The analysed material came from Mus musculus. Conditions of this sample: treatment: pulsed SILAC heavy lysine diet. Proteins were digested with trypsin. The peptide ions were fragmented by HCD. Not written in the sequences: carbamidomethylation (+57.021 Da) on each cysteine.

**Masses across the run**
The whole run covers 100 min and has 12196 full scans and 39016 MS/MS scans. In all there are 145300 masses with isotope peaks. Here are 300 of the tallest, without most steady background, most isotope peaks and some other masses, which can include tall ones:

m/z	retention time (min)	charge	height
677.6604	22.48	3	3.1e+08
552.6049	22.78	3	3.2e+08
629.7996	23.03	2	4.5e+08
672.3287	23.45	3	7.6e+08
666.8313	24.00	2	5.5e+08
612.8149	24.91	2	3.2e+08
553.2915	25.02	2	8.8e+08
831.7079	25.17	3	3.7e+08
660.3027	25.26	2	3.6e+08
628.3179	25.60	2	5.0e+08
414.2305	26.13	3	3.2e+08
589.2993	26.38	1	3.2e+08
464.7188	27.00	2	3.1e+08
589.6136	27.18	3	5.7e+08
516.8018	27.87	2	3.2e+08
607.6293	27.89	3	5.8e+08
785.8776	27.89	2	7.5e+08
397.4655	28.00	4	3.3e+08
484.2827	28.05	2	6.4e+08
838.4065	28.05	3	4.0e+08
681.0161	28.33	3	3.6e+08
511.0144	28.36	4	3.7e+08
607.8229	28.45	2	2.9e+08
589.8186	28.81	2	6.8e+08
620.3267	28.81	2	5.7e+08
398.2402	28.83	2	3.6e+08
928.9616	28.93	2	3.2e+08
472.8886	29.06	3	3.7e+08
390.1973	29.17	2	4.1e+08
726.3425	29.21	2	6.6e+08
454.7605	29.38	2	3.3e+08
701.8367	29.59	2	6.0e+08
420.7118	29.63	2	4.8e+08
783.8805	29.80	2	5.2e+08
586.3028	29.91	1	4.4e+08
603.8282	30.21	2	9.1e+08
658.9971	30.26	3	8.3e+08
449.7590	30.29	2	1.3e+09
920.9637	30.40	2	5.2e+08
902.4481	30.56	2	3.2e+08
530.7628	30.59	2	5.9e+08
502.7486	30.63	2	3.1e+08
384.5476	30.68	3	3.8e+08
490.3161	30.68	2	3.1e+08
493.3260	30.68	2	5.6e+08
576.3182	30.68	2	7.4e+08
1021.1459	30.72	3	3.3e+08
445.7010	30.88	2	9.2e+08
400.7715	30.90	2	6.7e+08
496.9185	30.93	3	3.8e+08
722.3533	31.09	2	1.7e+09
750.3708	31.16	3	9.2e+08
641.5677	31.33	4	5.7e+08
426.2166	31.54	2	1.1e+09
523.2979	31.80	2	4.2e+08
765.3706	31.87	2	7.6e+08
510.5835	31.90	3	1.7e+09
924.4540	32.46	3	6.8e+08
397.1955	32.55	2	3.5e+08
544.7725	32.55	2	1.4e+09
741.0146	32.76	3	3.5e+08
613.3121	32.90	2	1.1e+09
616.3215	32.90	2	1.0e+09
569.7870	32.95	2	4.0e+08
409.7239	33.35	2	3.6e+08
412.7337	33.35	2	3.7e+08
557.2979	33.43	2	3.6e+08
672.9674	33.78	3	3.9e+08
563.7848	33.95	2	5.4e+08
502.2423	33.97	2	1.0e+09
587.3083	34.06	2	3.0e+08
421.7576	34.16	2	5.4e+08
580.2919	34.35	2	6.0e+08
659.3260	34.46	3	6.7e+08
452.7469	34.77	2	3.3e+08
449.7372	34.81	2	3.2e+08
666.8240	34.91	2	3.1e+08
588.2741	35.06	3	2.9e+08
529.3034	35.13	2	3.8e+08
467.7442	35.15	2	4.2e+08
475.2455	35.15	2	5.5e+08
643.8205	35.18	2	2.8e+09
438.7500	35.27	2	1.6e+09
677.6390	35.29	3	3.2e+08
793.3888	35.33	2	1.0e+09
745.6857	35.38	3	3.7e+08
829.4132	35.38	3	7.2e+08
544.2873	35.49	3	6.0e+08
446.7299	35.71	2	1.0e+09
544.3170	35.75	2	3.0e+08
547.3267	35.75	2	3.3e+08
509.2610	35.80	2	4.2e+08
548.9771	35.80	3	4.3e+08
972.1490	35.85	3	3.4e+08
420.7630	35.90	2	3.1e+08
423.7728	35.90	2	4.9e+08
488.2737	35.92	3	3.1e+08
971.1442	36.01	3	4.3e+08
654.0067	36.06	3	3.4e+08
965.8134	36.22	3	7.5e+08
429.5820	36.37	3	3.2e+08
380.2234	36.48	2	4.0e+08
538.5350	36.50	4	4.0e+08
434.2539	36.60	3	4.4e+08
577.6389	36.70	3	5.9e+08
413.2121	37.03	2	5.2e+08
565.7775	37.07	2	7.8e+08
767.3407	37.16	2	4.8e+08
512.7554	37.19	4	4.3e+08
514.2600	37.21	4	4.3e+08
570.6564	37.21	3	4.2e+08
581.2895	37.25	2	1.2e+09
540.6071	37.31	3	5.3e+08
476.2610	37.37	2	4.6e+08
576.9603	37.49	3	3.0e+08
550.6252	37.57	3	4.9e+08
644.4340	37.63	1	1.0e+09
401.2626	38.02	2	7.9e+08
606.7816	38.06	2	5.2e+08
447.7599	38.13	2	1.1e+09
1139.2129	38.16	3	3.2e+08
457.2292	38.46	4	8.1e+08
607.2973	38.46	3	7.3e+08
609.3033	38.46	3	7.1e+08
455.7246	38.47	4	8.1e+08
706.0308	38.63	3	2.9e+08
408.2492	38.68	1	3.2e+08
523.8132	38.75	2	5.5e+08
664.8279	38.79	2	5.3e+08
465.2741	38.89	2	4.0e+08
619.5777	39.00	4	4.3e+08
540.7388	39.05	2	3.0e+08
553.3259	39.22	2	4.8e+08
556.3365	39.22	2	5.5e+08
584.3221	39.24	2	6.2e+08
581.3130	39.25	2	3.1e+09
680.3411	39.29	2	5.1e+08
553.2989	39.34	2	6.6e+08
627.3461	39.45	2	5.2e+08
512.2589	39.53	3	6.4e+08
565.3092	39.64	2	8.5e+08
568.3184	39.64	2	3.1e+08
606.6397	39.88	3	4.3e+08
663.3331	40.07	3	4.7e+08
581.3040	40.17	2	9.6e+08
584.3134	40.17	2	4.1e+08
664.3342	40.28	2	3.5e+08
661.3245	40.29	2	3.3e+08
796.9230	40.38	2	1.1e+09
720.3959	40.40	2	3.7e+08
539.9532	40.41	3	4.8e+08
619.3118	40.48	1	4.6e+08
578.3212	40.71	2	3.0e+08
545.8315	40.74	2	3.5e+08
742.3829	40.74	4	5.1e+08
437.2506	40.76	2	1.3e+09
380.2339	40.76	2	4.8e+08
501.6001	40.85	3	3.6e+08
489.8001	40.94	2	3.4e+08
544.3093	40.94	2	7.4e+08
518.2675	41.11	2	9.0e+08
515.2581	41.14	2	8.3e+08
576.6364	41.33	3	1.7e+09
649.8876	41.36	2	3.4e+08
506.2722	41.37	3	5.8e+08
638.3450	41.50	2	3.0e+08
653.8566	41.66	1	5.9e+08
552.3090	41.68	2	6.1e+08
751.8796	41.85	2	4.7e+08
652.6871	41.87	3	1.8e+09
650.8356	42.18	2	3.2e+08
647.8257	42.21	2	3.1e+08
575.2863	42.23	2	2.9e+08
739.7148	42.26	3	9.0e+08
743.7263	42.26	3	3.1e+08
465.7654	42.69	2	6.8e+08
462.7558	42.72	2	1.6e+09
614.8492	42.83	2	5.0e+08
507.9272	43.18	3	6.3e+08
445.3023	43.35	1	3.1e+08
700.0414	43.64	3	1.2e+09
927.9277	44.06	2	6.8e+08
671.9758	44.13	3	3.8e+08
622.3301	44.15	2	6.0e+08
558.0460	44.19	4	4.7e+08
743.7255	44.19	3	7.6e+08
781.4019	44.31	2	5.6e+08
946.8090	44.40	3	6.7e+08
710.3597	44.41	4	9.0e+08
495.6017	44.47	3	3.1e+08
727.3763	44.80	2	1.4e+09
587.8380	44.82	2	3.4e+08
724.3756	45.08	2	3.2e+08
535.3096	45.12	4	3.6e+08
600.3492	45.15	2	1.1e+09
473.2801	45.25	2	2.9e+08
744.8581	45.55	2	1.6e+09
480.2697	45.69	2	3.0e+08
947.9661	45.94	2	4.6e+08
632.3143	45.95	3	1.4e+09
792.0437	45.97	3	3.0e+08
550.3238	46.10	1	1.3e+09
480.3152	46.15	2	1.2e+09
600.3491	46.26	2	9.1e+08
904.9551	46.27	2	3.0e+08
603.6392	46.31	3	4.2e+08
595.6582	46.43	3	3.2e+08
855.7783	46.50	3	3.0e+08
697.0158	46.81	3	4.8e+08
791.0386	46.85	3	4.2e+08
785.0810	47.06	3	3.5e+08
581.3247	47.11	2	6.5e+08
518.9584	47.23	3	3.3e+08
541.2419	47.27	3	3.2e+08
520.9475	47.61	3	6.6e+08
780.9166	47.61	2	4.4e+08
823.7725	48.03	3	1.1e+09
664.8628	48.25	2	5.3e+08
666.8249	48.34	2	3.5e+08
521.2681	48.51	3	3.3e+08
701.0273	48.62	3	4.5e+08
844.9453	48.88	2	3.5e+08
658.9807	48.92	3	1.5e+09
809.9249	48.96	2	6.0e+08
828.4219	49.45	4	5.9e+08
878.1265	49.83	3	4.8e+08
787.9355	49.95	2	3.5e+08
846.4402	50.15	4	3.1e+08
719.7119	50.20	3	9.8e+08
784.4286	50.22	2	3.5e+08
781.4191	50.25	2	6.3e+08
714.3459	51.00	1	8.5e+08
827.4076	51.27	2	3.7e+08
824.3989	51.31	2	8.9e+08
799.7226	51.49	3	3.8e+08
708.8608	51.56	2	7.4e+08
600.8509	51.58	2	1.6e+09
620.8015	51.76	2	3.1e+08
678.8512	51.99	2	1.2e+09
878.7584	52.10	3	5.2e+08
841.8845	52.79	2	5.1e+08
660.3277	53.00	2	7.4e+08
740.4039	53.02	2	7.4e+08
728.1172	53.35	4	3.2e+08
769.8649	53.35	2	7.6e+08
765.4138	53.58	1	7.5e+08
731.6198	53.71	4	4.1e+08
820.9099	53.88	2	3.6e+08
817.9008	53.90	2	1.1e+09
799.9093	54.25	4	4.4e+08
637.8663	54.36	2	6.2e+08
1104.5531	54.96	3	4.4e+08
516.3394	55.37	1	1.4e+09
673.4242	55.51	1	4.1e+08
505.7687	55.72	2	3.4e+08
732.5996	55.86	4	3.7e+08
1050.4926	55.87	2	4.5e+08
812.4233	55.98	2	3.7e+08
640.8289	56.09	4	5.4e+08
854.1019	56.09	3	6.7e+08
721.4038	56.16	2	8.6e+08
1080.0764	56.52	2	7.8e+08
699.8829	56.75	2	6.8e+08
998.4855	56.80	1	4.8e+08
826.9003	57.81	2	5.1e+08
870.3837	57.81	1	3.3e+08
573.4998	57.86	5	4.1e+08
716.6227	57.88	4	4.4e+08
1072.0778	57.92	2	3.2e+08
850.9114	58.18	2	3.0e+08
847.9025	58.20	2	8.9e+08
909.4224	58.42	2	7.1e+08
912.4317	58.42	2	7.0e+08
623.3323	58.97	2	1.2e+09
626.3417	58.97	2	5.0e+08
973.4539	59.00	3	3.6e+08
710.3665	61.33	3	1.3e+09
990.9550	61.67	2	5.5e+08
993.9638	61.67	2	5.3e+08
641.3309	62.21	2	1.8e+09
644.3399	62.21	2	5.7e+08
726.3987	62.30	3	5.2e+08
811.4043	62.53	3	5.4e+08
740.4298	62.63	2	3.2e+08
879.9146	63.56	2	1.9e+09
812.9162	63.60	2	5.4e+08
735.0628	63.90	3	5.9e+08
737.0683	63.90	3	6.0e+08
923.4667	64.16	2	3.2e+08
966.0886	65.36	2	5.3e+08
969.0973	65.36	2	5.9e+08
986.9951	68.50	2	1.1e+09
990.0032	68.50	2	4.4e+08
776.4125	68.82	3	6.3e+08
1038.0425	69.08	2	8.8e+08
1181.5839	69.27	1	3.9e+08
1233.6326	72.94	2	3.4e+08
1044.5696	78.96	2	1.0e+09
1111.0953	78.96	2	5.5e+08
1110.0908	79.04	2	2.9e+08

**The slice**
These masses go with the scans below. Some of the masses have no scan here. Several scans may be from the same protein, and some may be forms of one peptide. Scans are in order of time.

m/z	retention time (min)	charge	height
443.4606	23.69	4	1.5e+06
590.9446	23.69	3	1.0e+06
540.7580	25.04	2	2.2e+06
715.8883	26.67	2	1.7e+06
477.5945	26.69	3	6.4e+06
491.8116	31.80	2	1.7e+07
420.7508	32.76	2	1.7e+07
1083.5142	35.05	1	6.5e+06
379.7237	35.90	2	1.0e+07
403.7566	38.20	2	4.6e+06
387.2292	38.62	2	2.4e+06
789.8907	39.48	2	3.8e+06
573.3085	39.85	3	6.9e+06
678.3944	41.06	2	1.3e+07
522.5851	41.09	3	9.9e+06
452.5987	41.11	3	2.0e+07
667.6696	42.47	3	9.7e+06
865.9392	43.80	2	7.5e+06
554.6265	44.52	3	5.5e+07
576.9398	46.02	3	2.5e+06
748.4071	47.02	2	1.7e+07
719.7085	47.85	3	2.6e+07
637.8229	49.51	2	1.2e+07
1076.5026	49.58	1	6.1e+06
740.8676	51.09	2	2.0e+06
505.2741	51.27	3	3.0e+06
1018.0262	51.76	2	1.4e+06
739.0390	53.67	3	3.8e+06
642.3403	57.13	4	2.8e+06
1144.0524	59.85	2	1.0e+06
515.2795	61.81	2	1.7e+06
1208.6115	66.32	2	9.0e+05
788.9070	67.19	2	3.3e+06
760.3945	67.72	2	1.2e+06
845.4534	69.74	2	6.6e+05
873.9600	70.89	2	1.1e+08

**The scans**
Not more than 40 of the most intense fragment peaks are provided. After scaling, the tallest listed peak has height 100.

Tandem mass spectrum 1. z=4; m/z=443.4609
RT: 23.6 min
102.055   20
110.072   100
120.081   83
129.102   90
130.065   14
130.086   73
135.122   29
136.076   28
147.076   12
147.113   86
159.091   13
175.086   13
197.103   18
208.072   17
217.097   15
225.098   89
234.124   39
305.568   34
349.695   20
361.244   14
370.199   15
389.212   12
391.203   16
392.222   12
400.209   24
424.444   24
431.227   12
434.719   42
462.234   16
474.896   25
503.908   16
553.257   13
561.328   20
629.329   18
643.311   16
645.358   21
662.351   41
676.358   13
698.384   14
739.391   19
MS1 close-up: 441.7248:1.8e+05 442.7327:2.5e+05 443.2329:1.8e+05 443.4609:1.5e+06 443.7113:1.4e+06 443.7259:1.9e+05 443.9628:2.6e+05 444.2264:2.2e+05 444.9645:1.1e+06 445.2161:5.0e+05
Ranking: {"NFSHGTHEYHAETIK": 0.99}
Peak labels:
ion	m/z
y1 +K	147.113
y3 +TI	361.244
y5 +AE	561.328
y6 +H	698.384
y6^2	349.695
y7^2 +Y	431.227
y11^2	643.311
y12^3 +H	474.896
y13^3 +S	503.908
y1-H2O	129.102
y1-NH3	130.086
a2	234.124
int SH-CO	197.103
int SH	225.098
imm(E)	102.055
imm(H)	110.072
imm(F)	120.081
imm(Y)	136.076

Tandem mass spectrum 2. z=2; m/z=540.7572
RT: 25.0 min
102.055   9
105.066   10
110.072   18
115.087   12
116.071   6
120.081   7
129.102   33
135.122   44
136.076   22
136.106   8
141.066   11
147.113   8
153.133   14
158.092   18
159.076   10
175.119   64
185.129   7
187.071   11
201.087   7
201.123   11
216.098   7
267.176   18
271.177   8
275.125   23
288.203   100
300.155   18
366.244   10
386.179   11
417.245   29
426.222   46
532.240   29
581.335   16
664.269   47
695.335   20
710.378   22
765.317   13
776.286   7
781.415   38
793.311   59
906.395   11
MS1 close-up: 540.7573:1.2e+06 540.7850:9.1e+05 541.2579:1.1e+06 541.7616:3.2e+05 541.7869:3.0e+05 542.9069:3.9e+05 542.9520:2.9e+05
Ranking: {"NDRYDEIR": 0.99}
Peak labels:
ion	m/z
y1 +R	175.119
y2 +I	288.203
y3 +E	417.245
y5 +YD	695.335
y6^2 +R	426.222
b3 +NDR	386.179
b4^2 +Y	275.125
b5 +D	664.269
b6 +E	793.311
b7 +I	906.395
y1-NH3	158.092
y2-NH3	271.177
b6-NH3	776.286
a6	765.317
precursor-NH3^2	532.240
imm(E)	102.055
imm(Y)	136.076

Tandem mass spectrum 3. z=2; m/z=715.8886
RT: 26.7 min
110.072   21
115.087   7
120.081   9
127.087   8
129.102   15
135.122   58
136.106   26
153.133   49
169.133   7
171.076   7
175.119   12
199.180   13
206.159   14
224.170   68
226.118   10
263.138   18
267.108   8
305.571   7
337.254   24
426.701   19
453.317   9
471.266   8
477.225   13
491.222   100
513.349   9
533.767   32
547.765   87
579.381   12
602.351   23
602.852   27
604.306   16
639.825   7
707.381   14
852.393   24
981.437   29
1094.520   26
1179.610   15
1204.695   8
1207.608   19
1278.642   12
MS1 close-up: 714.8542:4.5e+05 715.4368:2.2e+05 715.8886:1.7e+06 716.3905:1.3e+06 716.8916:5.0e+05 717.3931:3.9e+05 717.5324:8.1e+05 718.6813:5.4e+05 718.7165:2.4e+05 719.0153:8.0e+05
Ranking: {"M[Oxidation]EGQR[Label:13C(6)]VEELLAK[Label:13C(6)]": 0.80, "none of these": 0.20}
Peak labels:
ion	m/z
y1 +K[Label:13C(6)]	153.133
y2 +A	224.170
y3 +L	337.254
y5 +EL	579.381
b7	852.393
b7^2	426.701
b8 +E	981.437
b8^2	491.222
b9 +L	1094.520
b9^2	547.765
b10 +L	1207.608
b10^2	604.306
b11 +A	1278.642
b11^2	639.825
y1-H2O	135.122
y1-NH3	136.106
y2-H2O	206.159
a10	1179.610
precursor-NH3^2	707.381

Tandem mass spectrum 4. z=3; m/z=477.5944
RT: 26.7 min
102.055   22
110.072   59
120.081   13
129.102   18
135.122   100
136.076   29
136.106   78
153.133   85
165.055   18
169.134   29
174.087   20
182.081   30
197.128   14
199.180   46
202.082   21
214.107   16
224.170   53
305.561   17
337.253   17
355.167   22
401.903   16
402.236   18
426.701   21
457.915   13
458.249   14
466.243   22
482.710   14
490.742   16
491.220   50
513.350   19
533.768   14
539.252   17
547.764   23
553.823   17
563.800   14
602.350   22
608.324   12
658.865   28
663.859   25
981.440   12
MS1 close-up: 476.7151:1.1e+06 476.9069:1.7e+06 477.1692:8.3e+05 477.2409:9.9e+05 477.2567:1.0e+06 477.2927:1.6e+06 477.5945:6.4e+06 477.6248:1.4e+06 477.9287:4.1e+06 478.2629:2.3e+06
Ranking: {"M[Oxidation]EGQR[Label:13C(6)]VEELLAK[Label:13C(6)]": 0.75, "none of these": 0.25}
Peak labels:
ion	m/z
y1 +K[Label:13C(6)]	153.133
y2 +A	224.170
y3 +L	337.253
b7^2	426.701
b8 +E	981.440
b8^2	491.220
b9^2 +L	547.764
y1-H2O	135.122
y1-NH3	136.106
b8-NH3^2	482.710
b9-NH3^2	539.252
imm(E)	102.055

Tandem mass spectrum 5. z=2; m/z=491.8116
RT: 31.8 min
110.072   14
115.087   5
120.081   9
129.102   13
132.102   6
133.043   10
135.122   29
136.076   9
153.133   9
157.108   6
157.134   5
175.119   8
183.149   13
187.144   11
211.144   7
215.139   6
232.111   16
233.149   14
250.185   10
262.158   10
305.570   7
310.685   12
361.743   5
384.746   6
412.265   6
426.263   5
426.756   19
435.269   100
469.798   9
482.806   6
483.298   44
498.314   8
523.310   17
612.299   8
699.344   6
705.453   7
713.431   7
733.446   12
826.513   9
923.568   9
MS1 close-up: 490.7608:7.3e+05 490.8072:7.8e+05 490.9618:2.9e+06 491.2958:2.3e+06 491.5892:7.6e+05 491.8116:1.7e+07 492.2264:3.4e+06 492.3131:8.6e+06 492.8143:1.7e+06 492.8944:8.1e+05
Ranking: no confident match

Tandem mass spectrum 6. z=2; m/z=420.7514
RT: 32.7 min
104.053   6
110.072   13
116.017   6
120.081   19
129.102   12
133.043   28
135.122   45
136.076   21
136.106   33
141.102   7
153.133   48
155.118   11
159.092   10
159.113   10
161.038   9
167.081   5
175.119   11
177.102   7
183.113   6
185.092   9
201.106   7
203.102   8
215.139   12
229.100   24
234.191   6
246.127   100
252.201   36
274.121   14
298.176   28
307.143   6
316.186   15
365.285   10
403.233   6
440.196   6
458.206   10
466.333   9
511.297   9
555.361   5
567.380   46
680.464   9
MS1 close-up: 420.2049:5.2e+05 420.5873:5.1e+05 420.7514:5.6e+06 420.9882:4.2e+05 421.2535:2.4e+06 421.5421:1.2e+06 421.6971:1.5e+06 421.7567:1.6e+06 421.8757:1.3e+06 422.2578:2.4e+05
Ranking: {"CLTTIVK[Label:13C(6)]": 0.99}
Peak labels:
ion	m/z
y1 +K[Label:13C(6)]	153.133
y2 +V	252.201
y3 +I	365.285
y4 +T	466.333
y5 +T	567.380
y6 +L	680.464
b2 +CL	274.121
y1-H2O	135.122
y1-NH3	136.106
y2-H2O	234.191
b4-H2O	458.206
a1	133.043
a2	246.127
int TT-H2O	185.092
int TT	203.102
int LT	215.139
int LTT-H2O	298.176
int LTT	316.186

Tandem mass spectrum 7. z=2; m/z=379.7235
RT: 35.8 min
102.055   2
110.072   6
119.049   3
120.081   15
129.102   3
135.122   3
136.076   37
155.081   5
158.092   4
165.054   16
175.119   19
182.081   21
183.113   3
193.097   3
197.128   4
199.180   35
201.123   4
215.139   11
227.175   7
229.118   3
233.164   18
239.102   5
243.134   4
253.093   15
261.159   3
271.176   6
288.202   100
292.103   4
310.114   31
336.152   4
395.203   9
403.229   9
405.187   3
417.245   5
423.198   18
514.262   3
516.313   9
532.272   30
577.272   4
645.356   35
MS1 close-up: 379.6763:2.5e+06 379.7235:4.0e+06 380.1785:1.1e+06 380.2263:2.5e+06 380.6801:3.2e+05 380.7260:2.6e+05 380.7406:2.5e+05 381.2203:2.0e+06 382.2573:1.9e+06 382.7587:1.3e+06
Ranking: {"ILENAAK": 0.40, "none of these": 0.60}
Peak labels:
ion	m/z
y4	403.229
y5 +E	532.272
y6 +L	645.356
b2 +IL	227.175
y1-H2O	129.102
y2-NH3	201.123
y3-H2O	271.176
y5-H2O	514.262
a2	199.180
imm(E)	102.055

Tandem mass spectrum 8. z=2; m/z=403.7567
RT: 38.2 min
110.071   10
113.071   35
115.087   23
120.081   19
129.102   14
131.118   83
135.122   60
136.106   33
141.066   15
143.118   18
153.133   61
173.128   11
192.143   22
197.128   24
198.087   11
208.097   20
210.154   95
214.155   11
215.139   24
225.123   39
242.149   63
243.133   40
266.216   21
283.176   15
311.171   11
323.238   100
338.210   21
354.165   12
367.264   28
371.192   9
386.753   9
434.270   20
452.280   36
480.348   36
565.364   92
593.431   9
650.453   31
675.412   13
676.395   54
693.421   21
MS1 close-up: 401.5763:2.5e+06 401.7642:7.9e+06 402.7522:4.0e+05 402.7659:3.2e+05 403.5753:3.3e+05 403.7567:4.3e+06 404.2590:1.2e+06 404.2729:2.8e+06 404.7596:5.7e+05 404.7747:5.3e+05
Ranking: {"IQLEGLK[Label:13C(6)]": 0.60, "QILEGLK[Label:13C(6)]": 0.15, "none of these": 0.25}
The order of two neighbouring residues is in doubt.
Peak labels (best match):
ion	m/z
y1 +K[Label:13C(6)]	153.133
y2 +L	266.216
y3 +G	323.238
y4 +E	452.280
y5 +L	565.364
y6 +Q	693.421
b2 +IQ	242.149
y1-H2O	135.122
y1-NH3	136.106
y4-H2O	434.270
y6-H2O	675.412
y6-NH3	676.395
b2-NH3	225.123
b3-NH3	338.210
a2	214.155
int LE-CO	215.139
int LE	243.133
int QLE	371.192

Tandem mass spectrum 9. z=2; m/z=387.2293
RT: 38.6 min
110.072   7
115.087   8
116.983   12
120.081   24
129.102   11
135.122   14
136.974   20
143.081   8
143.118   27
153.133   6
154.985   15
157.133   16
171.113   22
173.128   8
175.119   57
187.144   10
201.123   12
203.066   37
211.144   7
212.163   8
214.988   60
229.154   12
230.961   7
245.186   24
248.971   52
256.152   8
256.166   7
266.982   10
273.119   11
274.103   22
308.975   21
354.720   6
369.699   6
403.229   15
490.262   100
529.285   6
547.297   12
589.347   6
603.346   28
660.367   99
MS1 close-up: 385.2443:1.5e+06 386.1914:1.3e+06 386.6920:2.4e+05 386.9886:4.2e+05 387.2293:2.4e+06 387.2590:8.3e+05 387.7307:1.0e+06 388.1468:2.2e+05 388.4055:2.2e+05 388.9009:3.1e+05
Ranking: {"LGISLDR": 0.90}
Peak labels:
ion	m/z
y1 +R	175.119
y3 +LD	403.229
y4 +S	490.262
y5 +I	603.346
y6 +G	660.367
b2 +LG	171.113
y2-NH3	273.119
a2	143.118
int IS-CO	173.128
int IS	201.123

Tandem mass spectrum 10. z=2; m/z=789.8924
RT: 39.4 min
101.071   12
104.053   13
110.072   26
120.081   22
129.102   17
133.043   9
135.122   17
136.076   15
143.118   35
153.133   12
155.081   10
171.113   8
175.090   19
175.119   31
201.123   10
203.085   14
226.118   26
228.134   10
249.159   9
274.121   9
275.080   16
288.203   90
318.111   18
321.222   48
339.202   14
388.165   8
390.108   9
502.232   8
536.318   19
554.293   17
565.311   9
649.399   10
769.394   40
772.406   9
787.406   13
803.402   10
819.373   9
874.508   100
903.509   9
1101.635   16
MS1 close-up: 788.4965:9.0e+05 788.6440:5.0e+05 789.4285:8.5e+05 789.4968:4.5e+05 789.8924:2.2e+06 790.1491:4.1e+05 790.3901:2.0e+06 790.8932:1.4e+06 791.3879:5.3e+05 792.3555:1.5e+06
Ranking: {"MADCGGLPQISQPAK[Label:13C(6)]": 0.99}
Peak labels:
ion	m/z
y1 +K[Label:13C(6)]	153.133
y3 +PA	321.222
y5 +SQ	536.318
y6 +I	649.399
y8 +PQ	874.508
y11 +GGL	1101.635
b2 +MA	203.085
b3 +D	318.111
y1-H2O	135.122
a2	175.090
int GGL	228.134
int CGG	275.080
int LPQ	339.202
int CGGL	388.165
int DCGG	390.108
int PQISQ	554.293
imm(Q)	101.071
imm(M)	104.053
imm(C(cam))	133.043

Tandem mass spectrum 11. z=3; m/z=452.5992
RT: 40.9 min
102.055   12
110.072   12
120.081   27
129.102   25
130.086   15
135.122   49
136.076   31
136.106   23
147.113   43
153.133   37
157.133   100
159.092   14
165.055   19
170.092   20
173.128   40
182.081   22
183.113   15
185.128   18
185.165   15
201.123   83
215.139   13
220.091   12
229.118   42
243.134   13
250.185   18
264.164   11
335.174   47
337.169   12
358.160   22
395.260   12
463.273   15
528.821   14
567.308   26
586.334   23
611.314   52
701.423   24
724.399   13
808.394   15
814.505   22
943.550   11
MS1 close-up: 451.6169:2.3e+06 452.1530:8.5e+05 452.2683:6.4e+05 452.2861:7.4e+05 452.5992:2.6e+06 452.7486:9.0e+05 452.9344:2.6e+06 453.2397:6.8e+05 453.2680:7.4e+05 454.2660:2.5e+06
Ranking: {"ALDLELK[Label:13C(6)]GDIEK[Label:13C(6)]": 0.99}
Peak labels:
ion	m/z
y1 +K[Label:13C(6)]	153.133
y3 +IE	395.260
y5 +GD	567.308
y6 +K[Label:13C(6)]	701.423
y7 +L	814.505
y8 +E	943.550
y9^2 +L	528.821
y10^2 +D	586.334
b2 +AL	185.128
y1-H2O	135.122
y1-NH3	136.106
y2-H2O	264.164
y8-H2O^2	463.273
a2	157.133
int DLE	358.160
imm(E)	102.055

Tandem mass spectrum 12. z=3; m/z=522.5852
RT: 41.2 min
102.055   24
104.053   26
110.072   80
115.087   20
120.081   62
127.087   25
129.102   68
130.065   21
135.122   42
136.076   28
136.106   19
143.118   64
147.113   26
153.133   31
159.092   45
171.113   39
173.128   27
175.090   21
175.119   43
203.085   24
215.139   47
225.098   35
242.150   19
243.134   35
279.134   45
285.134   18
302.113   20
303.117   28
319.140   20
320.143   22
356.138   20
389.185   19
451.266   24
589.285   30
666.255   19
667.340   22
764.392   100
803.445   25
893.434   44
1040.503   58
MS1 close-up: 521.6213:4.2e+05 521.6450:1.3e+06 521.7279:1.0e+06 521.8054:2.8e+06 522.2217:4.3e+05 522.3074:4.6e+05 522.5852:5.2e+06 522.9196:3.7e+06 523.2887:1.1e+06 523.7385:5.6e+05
Ranking: {"VAMSHFEPSEYIR": 0.99}
Peak labels:
ion	m/z
y1 +R	175.119
y3 +YI	451.266
y5 +SE	667.340
y6 +P	764.392
y7 +E	893.434
y8 +F	1040.503
y9^2 +H	589.285
b2 +VA	171.113
b4 +MS	389.185
a2	143.118
int AM-CO	175.090
int AM	203.085
int SH	225.098
int HF	285.134
int MSH	356.138
imm(E)	102.055
imm(M)	104.053
imm(H)	110.072
imm(F)	120.081
imm(Y)	136.076

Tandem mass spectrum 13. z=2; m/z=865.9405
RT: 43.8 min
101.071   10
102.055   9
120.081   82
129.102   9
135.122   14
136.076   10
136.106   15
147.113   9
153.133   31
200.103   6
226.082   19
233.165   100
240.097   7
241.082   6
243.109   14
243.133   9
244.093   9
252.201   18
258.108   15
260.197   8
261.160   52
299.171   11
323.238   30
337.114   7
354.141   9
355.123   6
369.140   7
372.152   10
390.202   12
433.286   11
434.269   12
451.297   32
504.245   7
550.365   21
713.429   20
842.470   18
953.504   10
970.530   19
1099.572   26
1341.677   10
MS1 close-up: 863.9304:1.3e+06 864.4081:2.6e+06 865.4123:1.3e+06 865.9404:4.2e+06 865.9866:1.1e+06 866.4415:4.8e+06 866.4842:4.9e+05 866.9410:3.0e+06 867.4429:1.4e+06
Ranking: {"FLENQEQEYVQAVK[Label:13C(6)]": 0.99}
Peak labels:
ion	m/z
y1 +K[Label:13C(6)]	153.133
y2 +V	252.201
y3 +A	323.238
y4 +Q	451.297
y5 +V	550.365
y6 +Y	713.429
y7 +E	842.470
y8 +Q	970.530
y9 +E	1099.572
y11 +NQ	1341.677
b2 +FL	261.160
b3 +E	390.202
b4 +N	504.245
y1-H2O	135.122
y1-NH3	136.106
y4-H2O	433.286
y4-NH3	434.269
y8-NH3	953.504
a2	233.165
int QA	200.103
int EN-H2O	226.082
int QE-H2O	240.097
int NQ	243.109
int LE	243.133
int EN	244.093
int QE	258.108
int VQA	299.171
int ENQ-H2O	354.141
int ENQ	372.152
imm(Q)	101.071
imm(E)	102.055
imm(F)	120.081
imm(Y)	136.076

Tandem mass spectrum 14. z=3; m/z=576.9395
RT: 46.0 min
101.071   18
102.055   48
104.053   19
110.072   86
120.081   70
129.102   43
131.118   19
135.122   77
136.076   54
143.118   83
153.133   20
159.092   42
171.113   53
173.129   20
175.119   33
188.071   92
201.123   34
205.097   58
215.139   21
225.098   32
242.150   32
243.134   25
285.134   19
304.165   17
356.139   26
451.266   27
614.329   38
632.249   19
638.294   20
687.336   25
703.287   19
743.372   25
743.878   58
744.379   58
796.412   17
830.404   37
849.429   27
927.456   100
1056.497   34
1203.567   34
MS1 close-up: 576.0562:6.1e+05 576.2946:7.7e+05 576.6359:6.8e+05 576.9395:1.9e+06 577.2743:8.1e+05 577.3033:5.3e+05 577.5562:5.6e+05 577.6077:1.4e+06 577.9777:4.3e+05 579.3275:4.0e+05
Relative to scan 12, this peptide measures about 163.06 Da heavier. Shared peaks include scan 12's b2. Shifted by that mass: that scan's y3 to 614.329 (y4 here), y5 to 830.404 (y6 here), y6 to 927.456 (y7 here), y7 to 1056.497 (y8 here), y8 to 1203.567 (y9 here).
Ranking: {"VAMSHFEPSEYIRY": 0.99}
Peak labels:
ion	m/z
y3 +IRY	451.266
y4 +Y	614.329
y5 +E	743.372
y6 +S	830.404
y7 +P	927.456
y8 +E	1056.497
y9 +F	1203.567
b2 +VA	171.113
a2	143.118
int SH	225.098
int HF	285.134
int MSH	356.139
imm(E)	102.055
imm(M)	104.053
imm(H)	110.072
imm(F)	120.081
imm(Y)	136.076

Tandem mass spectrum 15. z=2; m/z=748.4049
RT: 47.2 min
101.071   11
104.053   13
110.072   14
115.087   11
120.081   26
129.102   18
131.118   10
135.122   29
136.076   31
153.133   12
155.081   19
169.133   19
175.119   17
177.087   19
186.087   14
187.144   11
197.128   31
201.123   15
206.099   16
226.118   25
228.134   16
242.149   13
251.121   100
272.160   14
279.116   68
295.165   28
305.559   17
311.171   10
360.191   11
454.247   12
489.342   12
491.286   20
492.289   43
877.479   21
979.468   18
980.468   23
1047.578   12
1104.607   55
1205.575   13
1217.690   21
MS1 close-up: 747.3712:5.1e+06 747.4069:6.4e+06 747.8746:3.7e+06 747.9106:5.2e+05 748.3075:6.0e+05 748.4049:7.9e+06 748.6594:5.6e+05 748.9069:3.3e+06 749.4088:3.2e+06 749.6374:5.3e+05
Ranking: {"MFIGGLSWDTTK[Label:13C(6)]K[Label:13C(6)]": 0.99}
Peak labels:
ion	m/z
y1 +K[Label:13C(6)]	153.133
y4 +TTK[Label:13C(6)]	489.342
y7 +SWD	877.479
y9 +GL	1047.578
y10 +G	1104.607
y11 +I	1217.690
b2 +MF	279.116
y1-H2O	135.122
a2	251.121
int IGG	228.134
imm(M)	104.053
imm(F)	120.081

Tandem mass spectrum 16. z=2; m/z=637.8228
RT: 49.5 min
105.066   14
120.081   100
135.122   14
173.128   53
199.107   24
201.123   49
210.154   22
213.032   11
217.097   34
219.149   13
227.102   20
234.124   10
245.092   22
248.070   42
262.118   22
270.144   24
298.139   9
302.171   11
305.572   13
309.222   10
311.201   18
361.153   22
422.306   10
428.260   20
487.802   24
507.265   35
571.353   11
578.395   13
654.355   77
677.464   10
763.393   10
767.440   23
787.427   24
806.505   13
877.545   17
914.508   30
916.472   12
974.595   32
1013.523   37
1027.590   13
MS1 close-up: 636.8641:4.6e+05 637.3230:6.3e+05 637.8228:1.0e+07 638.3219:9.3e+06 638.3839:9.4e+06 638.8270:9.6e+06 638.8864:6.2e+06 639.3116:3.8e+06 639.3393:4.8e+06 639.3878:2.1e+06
Ranking: {"FNPETDFLTGK[Label:13C(6)]": 0.99}
Peak labels:
ion	m/z
y2 +GK[Label:13C(6)]	210.154
y3 +T	311.201
y5 +FL	571.353
y7 +TD	787.427
y8 +E	916.472
y9 +P	1013.523
y9^2	507.265
b2 +FN	262.118
y1-H2O	135.122
b2-NH3	245.092
a2	234.124
imm(F)	120.081

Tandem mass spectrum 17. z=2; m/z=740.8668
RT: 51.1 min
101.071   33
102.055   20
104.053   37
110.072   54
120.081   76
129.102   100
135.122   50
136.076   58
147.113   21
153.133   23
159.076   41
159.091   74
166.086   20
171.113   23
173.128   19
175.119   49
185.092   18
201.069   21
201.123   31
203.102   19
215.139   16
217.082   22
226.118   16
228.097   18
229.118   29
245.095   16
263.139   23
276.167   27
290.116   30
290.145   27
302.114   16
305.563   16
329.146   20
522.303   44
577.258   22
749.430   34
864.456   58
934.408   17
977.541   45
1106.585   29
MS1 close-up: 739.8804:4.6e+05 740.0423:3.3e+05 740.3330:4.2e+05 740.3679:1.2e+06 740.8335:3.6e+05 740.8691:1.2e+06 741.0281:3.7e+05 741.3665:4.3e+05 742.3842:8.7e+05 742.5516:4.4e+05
Ranking: {"TGSEELDNIFVTR": 0.99}
Peak labels:
ion	m/z
y1 +R	175.119
y2 +T	276.167
y4 +FV	522.303
y6 +NI	749.430
y7 +D	864.456
y8 +L	977.541
y9 +E	1106.585
b2 +TG	159.076
b3-H2O	228.097
imm(E)	102.055
imm(F)	120.081

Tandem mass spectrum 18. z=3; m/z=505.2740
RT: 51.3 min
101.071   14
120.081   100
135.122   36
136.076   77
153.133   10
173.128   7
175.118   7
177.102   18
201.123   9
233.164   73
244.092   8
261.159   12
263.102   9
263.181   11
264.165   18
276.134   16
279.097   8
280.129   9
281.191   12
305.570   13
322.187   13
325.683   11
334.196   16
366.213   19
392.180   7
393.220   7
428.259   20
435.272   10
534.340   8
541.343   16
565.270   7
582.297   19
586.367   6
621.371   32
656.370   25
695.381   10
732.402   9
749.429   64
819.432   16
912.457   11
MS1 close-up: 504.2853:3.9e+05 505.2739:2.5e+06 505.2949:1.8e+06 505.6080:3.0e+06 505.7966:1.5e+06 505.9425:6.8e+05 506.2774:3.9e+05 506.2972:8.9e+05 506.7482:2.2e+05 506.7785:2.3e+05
Ranking: {"GFK[Label:13C(6)]DQIYDIFQK[Label:13C(6)]": 0.99}
Peak labels:
ion	m/z
y1 +K[Label:13C(6)]	153.133
y2 +Q	281.191
y3 +F	428.259
y4 +I	541.343
y5 +D	656.370
y6 +Y	819.432
b5	582.297
b6 +I	695.381
y1-H2O	135.122
y2-H2O	263.181
y2-NH3	264.165
b3-NH3	322.187
b5-NH3	565.270
a2	177.102
int IF-CO	233.164
int DQ	244.092
int IF	261.159
int FQ	276.134
int YD	279.097
int IYD	392.180
imm(Q)	101.071
imm(F)	120.081
imm(Y)	136.076

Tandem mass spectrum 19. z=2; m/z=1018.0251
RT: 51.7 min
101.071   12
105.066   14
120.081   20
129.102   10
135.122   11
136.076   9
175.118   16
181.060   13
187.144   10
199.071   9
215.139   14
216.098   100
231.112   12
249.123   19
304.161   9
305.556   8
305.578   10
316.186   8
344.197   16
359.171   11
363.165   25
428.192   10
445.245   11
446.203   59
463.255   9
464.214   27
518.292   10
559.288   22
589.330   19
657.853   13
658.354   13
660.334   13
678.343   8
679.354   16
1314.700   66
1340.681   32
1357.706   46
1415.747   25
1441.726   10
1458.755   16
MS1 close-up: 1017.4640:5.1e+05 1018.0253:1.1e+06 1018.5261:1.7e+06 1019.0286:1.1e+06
Ranking: {"SQFTITPGSEQIR[Deamidated]ATIER": 0.85, "none of these": 0.15}
Peak labels:
ion	m/z
y1 +R	175.118
y2 +E	304.161
y4 +TI	518.292
y5 +A	589.330
y12	1357.706
y12^2	679.354
y13 +T	1458.755
b2 +SQ	216.098
b3 +F	363.165
b4 +T	464.214
b6 +IT	678.343
y12-NH3	1340.681
y13-NH3	1441.726
b2-NH3	199.071
b4-H2O	446.203
b5-H2O	559.288
b6-H2O	660.334
int TI-CO	187.144
int TI	215.139
int FT-H2O	231.112
int FT	249.123
int TIT	316.186
int FTIT	463.255
imm(Q)	101.071
imm(F)	120.081

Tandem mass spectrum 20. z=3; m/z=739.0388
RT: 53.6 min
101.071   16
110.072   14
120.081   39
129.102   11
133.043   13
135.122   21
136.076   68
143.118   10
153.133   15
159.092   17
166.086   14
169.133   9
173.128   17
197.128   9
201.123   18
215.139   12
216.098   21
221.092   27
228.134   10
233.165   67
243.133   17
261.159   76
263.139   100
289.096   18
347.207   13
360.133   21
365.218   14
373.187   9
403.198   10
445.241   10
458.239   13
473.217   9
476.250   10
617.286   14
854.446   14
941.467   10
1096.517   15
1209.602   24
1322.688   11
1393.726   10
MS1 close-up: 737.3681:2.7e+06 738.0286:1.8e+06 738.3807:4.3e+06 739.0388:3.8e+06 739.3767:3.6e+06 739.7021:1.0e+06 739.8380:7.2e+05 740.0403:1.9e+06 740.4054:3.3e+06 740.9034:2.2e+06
Ranking: {"YGISLCQAILDETK[Label:13C(6)]GDYEK[Label:13C(6)]": 0.99}
Peak labels:
ion	m/z
y1 +K[Label:13C(6)]	153.133
y3 +YE	445.241
y5 +GD	617.286
y9	1096.517
y10 +L	1209.602
y11 +I	1322.688
y12 +A	1393.726
y16^2	941.467
b2 +YG	221.092
y1-H2O	135.122
b4-H2O	403.198
int CQA	360.133
int LCQA	473.217
imm(Q)	101.071
imm(C(cam))	133.043
imm(Y)	136.076

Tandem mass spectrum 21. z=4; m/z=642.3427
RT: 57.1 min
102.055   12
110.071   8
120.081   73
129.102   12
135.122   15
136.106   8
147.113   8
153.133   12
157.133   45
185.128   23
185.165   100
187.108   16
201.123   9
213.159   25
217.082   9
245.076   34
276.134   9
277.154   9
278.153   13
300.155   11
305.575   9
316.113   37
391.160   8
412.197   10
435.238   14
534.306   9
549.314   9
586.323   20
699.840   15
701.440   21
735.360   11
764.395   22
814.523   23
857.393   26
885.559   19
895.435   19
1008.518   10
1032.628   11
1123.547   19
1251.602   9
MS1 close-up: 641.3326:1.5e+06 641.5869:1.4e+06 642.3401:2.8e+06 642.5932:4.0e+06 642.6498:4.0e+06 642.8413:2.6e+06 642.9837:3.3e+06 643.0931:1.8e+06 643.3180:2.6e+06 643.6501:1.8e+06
Ranking: {"LADVDK[Label:13C(6)]DGLLDDEEFALANHLIK[Label:13C(6)]": 0.90}
Peak labels:
ion	m/z
y1 +K[Label:13C(6)]	153.133
y6	701.440
y7 +L	814.523
y8 +A	885.559
y9 +F	1032.628
b2 +LA	185.128
b3 +D	300.155
y1-H2O	135.122
y1-NH3	136.106
a2	157.133
imm(E)	102.055
imm(H)	110.071
imm(F)	120.081

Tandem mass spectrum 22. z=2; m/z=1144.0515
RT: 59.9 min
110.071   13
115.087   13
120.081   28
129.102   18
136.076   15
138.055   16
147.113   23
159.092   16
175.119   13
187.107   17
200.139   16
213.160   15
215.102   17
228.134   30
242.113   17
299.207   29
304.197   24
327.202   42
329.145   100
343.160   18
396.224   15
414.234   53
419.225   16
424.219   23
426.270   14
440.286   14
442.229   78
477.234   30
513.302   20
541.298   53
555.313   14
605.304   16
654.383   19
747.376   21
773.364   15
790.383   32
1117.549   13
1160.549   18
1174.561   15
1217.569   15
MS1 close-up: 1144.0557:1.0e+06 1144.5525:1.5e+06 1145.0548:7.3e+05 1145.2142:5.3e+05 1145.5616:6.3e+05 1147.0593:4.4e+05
Ranking: {"DVGGIVLANACGPCIGQWDR[Deamidated]K": 0.90}
Peak labels:
ion	m/z
y1 +K	147.113
y2 +R[Deamidated]	304.197
y3 +D	419.225
y4 +W	605.304
y6 +GQ	790.383
y9 +PCI	1160.549
y10 +G	1217.569
b2 +DV	215.102
b4 +GG	329.145
b5 +I	442.229
b6 +V	541.298
b7 +L	654.383
y1-H2O	129.102
y6-NH3	773.364
b5-H2O	424.219
a2	187.107
a5	414.234
a6	513.302
int IV	213.160
int GGI	228.134
int VGGI	327.202
imm(W)	159.092

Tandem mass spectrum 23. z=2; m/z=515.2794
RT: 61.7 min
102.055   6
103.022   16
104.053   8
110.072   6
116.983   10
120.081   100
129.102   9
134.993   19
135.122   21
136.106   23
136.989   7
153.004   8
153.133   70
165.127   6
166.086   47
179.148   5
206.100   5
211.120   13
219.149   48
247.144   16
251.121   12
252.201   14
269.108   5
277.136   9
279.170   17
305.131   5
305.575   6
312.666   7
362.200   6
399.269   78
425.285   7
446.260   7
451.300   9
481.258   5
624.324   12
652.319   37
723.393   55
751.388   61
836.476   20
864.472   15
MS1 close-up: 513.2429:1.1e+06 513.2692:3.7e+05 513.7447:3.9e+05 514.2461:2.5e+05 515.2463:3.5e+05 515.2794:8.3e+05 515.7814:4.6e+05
Ranking: {"SRGFGFVLF": 0.55, "none of these": 0.45}
Peak labels:
ion	m/z
y1 +F	166.086
y2 +L	279.170
b6	652.319
b7 +V	751.388
b8 +L	864.472
a6	624.324
a7	723.393
a8	836.476
imm(F)	120.081

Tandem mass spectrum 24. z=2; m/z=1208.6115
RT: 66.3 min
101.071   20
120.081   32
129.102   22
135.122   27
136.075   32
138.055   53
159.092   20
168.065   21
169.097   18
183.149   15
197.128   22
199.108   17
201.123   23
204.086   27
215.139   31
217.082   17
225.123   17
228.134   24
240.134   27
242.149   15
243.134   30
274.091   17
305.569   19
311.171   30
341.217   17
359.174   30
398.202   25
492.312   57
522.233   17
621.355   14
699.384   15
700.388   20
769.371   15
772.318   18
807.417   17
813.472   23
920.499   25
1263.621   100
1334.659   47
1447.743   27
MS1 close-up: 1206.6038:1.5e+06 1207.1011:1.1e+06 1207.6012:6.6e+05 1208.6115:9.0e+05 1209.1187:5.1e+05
Ranking: {"ELESPAAASLLAPMDLGEEPLEK[Label:13C(6)]": 0.90}
Peak labels:
ion	m/z
y4	492.312
y5 +E	621.355
y7 +GE	807.417
y8 +L	920.499
y11 +PMD	1263.621
y12 +A	1334.659
y13 +L	1447.743
b2 +EL	243.134
b8	769.371
y1-H2O	135.122
b2-H2O	225.123
a2	215.139
int PAA	240.134
int PAAA	311.171
int PAAAS	398.202

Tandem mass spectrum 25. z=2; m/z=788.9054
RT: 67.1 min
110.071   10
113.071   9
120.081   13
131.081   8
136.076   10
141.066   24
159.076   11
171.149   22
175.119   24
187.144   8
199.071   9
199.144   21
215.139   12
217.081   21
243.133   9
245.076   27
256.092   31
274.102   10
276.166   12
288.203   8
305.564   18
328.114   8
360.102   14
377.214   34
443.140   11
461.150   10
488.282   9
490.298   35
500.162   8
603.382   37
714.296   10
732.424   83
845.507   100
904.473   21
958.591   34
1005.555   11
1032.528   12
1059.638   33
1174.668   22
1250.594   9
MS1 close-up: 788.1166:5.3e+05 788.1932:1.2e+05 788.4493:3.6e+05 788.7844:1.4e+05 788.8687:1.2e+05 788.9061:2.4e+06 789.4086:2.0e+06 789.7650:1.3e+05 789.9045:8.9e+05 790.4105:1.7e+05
Ranking: {"GTDEDTLIEILTTR": 0.99}
Peak labels:
ion	m/z
y1 +R	175.119
y2 +T	276.166
y3 +T	377.214
y4 +L	490.298
y5 +I	603.382
y6 +E	732.424
y7 +I	845.507
y8 +L	958.591
y9 +T	1059.638
y10 +D	1174.668
b2 +GT	159.076
b3 +D	274.102
b2-H2O	141.066
b3-H2O	256.092
b5-H2O	500.162
b7-H2O	714.296
a2	131.081
int TL-CO	187.144
int TD-H2O	199.071
int TL	215.139
int TD	217.081
int IE	243.133
int DE	245.076
int DED	360.102
int TDED	461.150

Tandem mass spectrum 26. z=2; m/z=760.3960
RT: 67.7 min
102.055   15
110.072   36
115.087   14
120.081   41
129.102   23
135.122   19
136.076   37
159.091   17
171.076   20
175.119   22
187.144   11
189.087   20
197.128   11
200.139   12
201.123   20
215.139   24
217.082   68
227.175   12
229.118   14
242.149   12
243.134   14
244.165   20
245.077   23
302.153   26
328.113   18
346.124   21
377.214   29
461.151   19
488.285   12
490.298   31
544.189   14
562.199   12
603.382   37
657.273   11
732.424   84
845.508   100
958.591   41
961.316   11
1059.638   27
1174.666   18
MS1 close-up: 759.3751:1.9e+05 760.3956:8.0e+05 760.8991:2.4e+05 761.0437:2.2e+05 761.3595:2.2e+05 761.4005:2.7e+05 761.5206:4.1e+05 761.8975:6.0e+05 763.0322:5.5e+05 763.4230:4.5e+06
Compared with scan 25, the neutral mass is about 57.02 Da lighter. Shared peaks include scan 25's y3, y4, y5, y6, y7, y8, y9 and y10. Shifted by that mass: scan 25's b3 to 217.082 (b2 here).
Ranking: {"TDEDTLIEILTTR": 0.99}
Peak labels:
ion	m/z
y1 +R	175.119
y3 +TT	377.214
y4 +L	490.298
y5 +I	603.382
y6 +E	732.424
y7 +I	845.508
y8 +L	958.591
y9 +T	1059.638
y10 +D	1174.666
b2 +TD	217.082
b3 +E	346.124
b4 +D	461.151
b5 +T	562.199
b3-H2O	328.113
b5-H2O	544.189
b6-H2O	657.273
a2	189.087
int TL-CO	187.144
int TL-H2O	197.128
int TL	215.139
int LI	227.175
int IE	243.134
int DE	245.077
imm(E)	102.055

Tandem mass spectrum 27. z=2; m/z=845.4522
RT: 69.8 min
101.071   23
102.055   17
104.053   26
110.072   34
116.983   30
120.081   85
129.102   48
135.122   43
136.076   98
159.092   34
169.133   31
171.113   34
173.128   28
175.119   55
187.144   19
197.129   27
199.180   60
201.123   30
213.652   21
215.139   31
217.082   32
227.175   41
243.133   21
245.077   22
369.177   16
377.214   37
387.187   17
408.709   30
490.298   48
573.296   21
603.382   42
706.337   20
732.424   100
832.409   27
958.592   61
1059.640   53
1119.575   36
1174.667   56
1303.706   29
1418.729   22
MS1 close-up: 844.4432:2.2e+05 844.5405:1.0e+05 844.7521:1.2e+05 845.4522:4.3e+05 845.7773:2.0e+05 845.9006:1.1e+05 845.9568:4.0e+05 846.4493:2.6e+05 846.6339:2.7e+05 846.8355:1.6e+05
Compared with scan 25, this peptide measures about 113.09 Da heavier. Shared peaks include scan 25's y1, y3, y4, y5, y6, y8, y9 and y10. Shifted by that mass: scan 25's b3 to 387.187 (b4 here).
Ranking: {"LGTDEDTLIEILTTR": 0.99}
Peak labels:
ion	m/z
y1 +R	175.119
y3 +TT	377.214
y4 +L	490.298
y5 +I	603.382
y6 +E	732.424
y8 +LI	958.592
y9 +T	1059.640
y10 +D	1174.667
y11 +E	1303.706
y12 +D	1418.729
b2 +LG	171.113
b4 +TD	387.187
b4-H2O	369.177
imm(E)	102.055

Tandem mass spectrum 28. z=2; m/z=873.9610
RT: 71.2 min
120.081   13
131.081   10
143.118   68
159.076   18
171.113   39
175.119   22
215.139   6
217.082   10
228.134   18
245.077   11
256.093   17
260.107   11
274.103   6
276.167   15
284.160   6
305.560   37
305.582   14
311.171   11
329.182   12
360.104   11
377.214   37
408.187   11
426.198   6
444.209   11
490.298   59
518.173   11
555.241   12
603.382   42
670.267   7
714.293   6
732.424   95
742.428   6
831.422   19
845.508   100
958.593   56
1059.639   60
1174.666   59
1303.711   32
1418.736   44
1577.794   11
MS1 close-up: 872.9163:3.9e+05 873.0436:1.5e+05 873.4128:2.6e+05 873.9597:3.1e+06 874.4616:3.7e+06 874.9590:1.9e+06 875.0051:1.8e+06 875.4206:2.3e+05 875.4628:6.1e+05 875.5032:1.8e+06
Against scan 27, this peptide measures about 57.02 Da heavier. The peaks in common include scan 27's y4, y5, y6, y8, y9, y10, y11 and y12. Moved by the same mass: that scan's b2 to 228.134 (b3 here), b4 to 444.209 (b5 here).
Ranking: {"GLGTDEDTLIEILTTR": 0.99}
Peak labels:
ion	m/z
y1 +R	175.119
y2 +T	276.167
y3 +T	377.214
y4 +L	490.298
y5 +I	603.382
y6 +E	732.424
y7 +I	845.508
y8 +L	958.593
y9 +T	1059.639
y10 +D	1174.666
y11 +E	1303.711
y12 +D	1418.736
b2 +GL	171.113
b3 +G	228.134
b4 +T	329.182
b5 +D	444.209
b4-H2O	311.171
b5-H2O	426.198
b6-H2O	555.241
b7-H2O	670.267
a2	143.118
int GT-CO	131.081
int GT	159.076
int TL	215.139
int TD	217.082
int DE	245.077
int GTD-H2O	256.093
int GTD	274.103
int DED	360.104

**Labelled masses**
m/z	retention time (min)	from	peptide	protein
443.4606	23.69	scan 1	NFSHGTHEYHAETIK	Pkm
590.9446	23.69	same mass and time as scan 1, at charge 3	NFSHGTHEYHAETIK	Pkm
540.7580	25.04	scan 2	NDRYDEIR	Rpl7a
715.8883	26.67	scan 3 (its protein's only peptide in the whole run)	M[Oxidation]EGQR[Label:13C(6)]VEELLAK[Label:13C(6)] (uncertain)	Rrs1, if the peptide is right (rests on one peptide)
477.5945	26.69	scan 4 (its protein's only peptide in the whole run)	M[Oxidation]EGQR[Label:13C(6)]VEELLAK[Label:13C(6)] (uncertain)	Rrs1, if the peptide is right (rests on one peptide)
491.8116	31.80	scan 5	unassigned	-
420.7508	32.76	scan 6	CLTTIVK[Label:13C(6)]	Anxa1
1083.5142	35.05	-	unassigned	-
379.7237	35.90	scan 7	ILENAAK (only a guess)	-
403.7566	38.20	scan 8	IQLEGLK[Label:13C(6)] (uncertain)	-
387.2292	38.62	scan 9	LGISLDR	Ndufs5
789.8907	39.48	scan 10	MADCGGLPQISQPAK[Label:13C(6)]	Ndrg1
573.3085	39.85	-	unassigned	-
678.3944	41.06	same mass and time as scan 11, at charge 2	ALDLELK[Label:13C(6)]GDIEK[Label:13C(6)]	Anxa1
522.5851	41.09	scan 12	VAMSHFEPSEYIR	Aco2
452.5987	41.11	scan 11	ALDLELK[Label:13C(6)]GDIEK[Label:13C(6)]	Anxa1
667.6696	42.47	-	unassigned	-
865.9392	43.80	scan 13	FLENQEQEYVQAVK[Label:13C(6)]	Anxa1
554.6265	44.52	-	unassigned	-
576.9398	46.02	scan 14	VAMSHFEPSEYIRY	Aco2
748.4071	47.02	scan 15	MFIGGLSWDTTK[Label:13C(6)]K[Label:13C(6)]	Hnrnpd
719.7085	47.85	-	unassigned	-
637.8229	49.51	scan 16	FNPETDFLTGK[Label:13C(6)]	Aco2
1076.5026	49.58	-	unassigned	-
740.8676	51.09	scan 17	TGSEELDNIFVTR	Agl
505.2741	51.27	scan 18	GFK[Label:13C(6)]DQIYDIFQK[Label:13C(6)]	Eif4a1
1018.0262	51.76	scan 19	SQFTITPGSEQIR[Deamidated]ATIER	Aco2
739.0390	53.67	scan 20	YGISLCQAILDETK[Label:13C(6)]GDYEK[Label:13C(6)]	Anxa1
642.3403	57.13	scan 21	LADVDK[Label:13C(6)]DGLLDDEEFALANHLIK[Label:13C(6)]	Ehd1
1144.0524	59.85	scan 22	DVGGIVLANACGPCIGQWDR[Deamidated]K	Aco2
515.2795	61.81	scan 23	SRGFGFVLF (uncertain)	Hnrnpd (or a close relative), if the peptide is right
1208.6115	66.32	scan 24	ELESPAAASLLAPMDLGEEPLEK[Label:13C(6)]	Enpp1
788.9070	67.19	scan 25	GTDEDTLIEILTTR	Anxa1
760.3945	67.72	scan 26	TDEDTLIEILTTR	Anxa1
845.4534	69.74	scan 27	LGTDEDTLIEILTTR	Anxa1
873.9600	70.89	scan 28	GLGTDEDTLIEILTTR	Anxa1

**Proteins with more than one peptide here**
- Scans 6, 11, 13, 20, 25, 26, 27 and 28: 8 peptides of Annexin A1 (Anxa1, P10107). These scans cover residues 13-26, 129-144, 251-269 and 319-337 of its 346 residues.
- Scans 12, 14, 16, 19 and 22: 5 peptides of Aconitate hydratase, mitochondrial (Aco2, Q99KI0). These scans cover residues 32-45, 412-429, 438-458 and 507-517 of its 780 residues.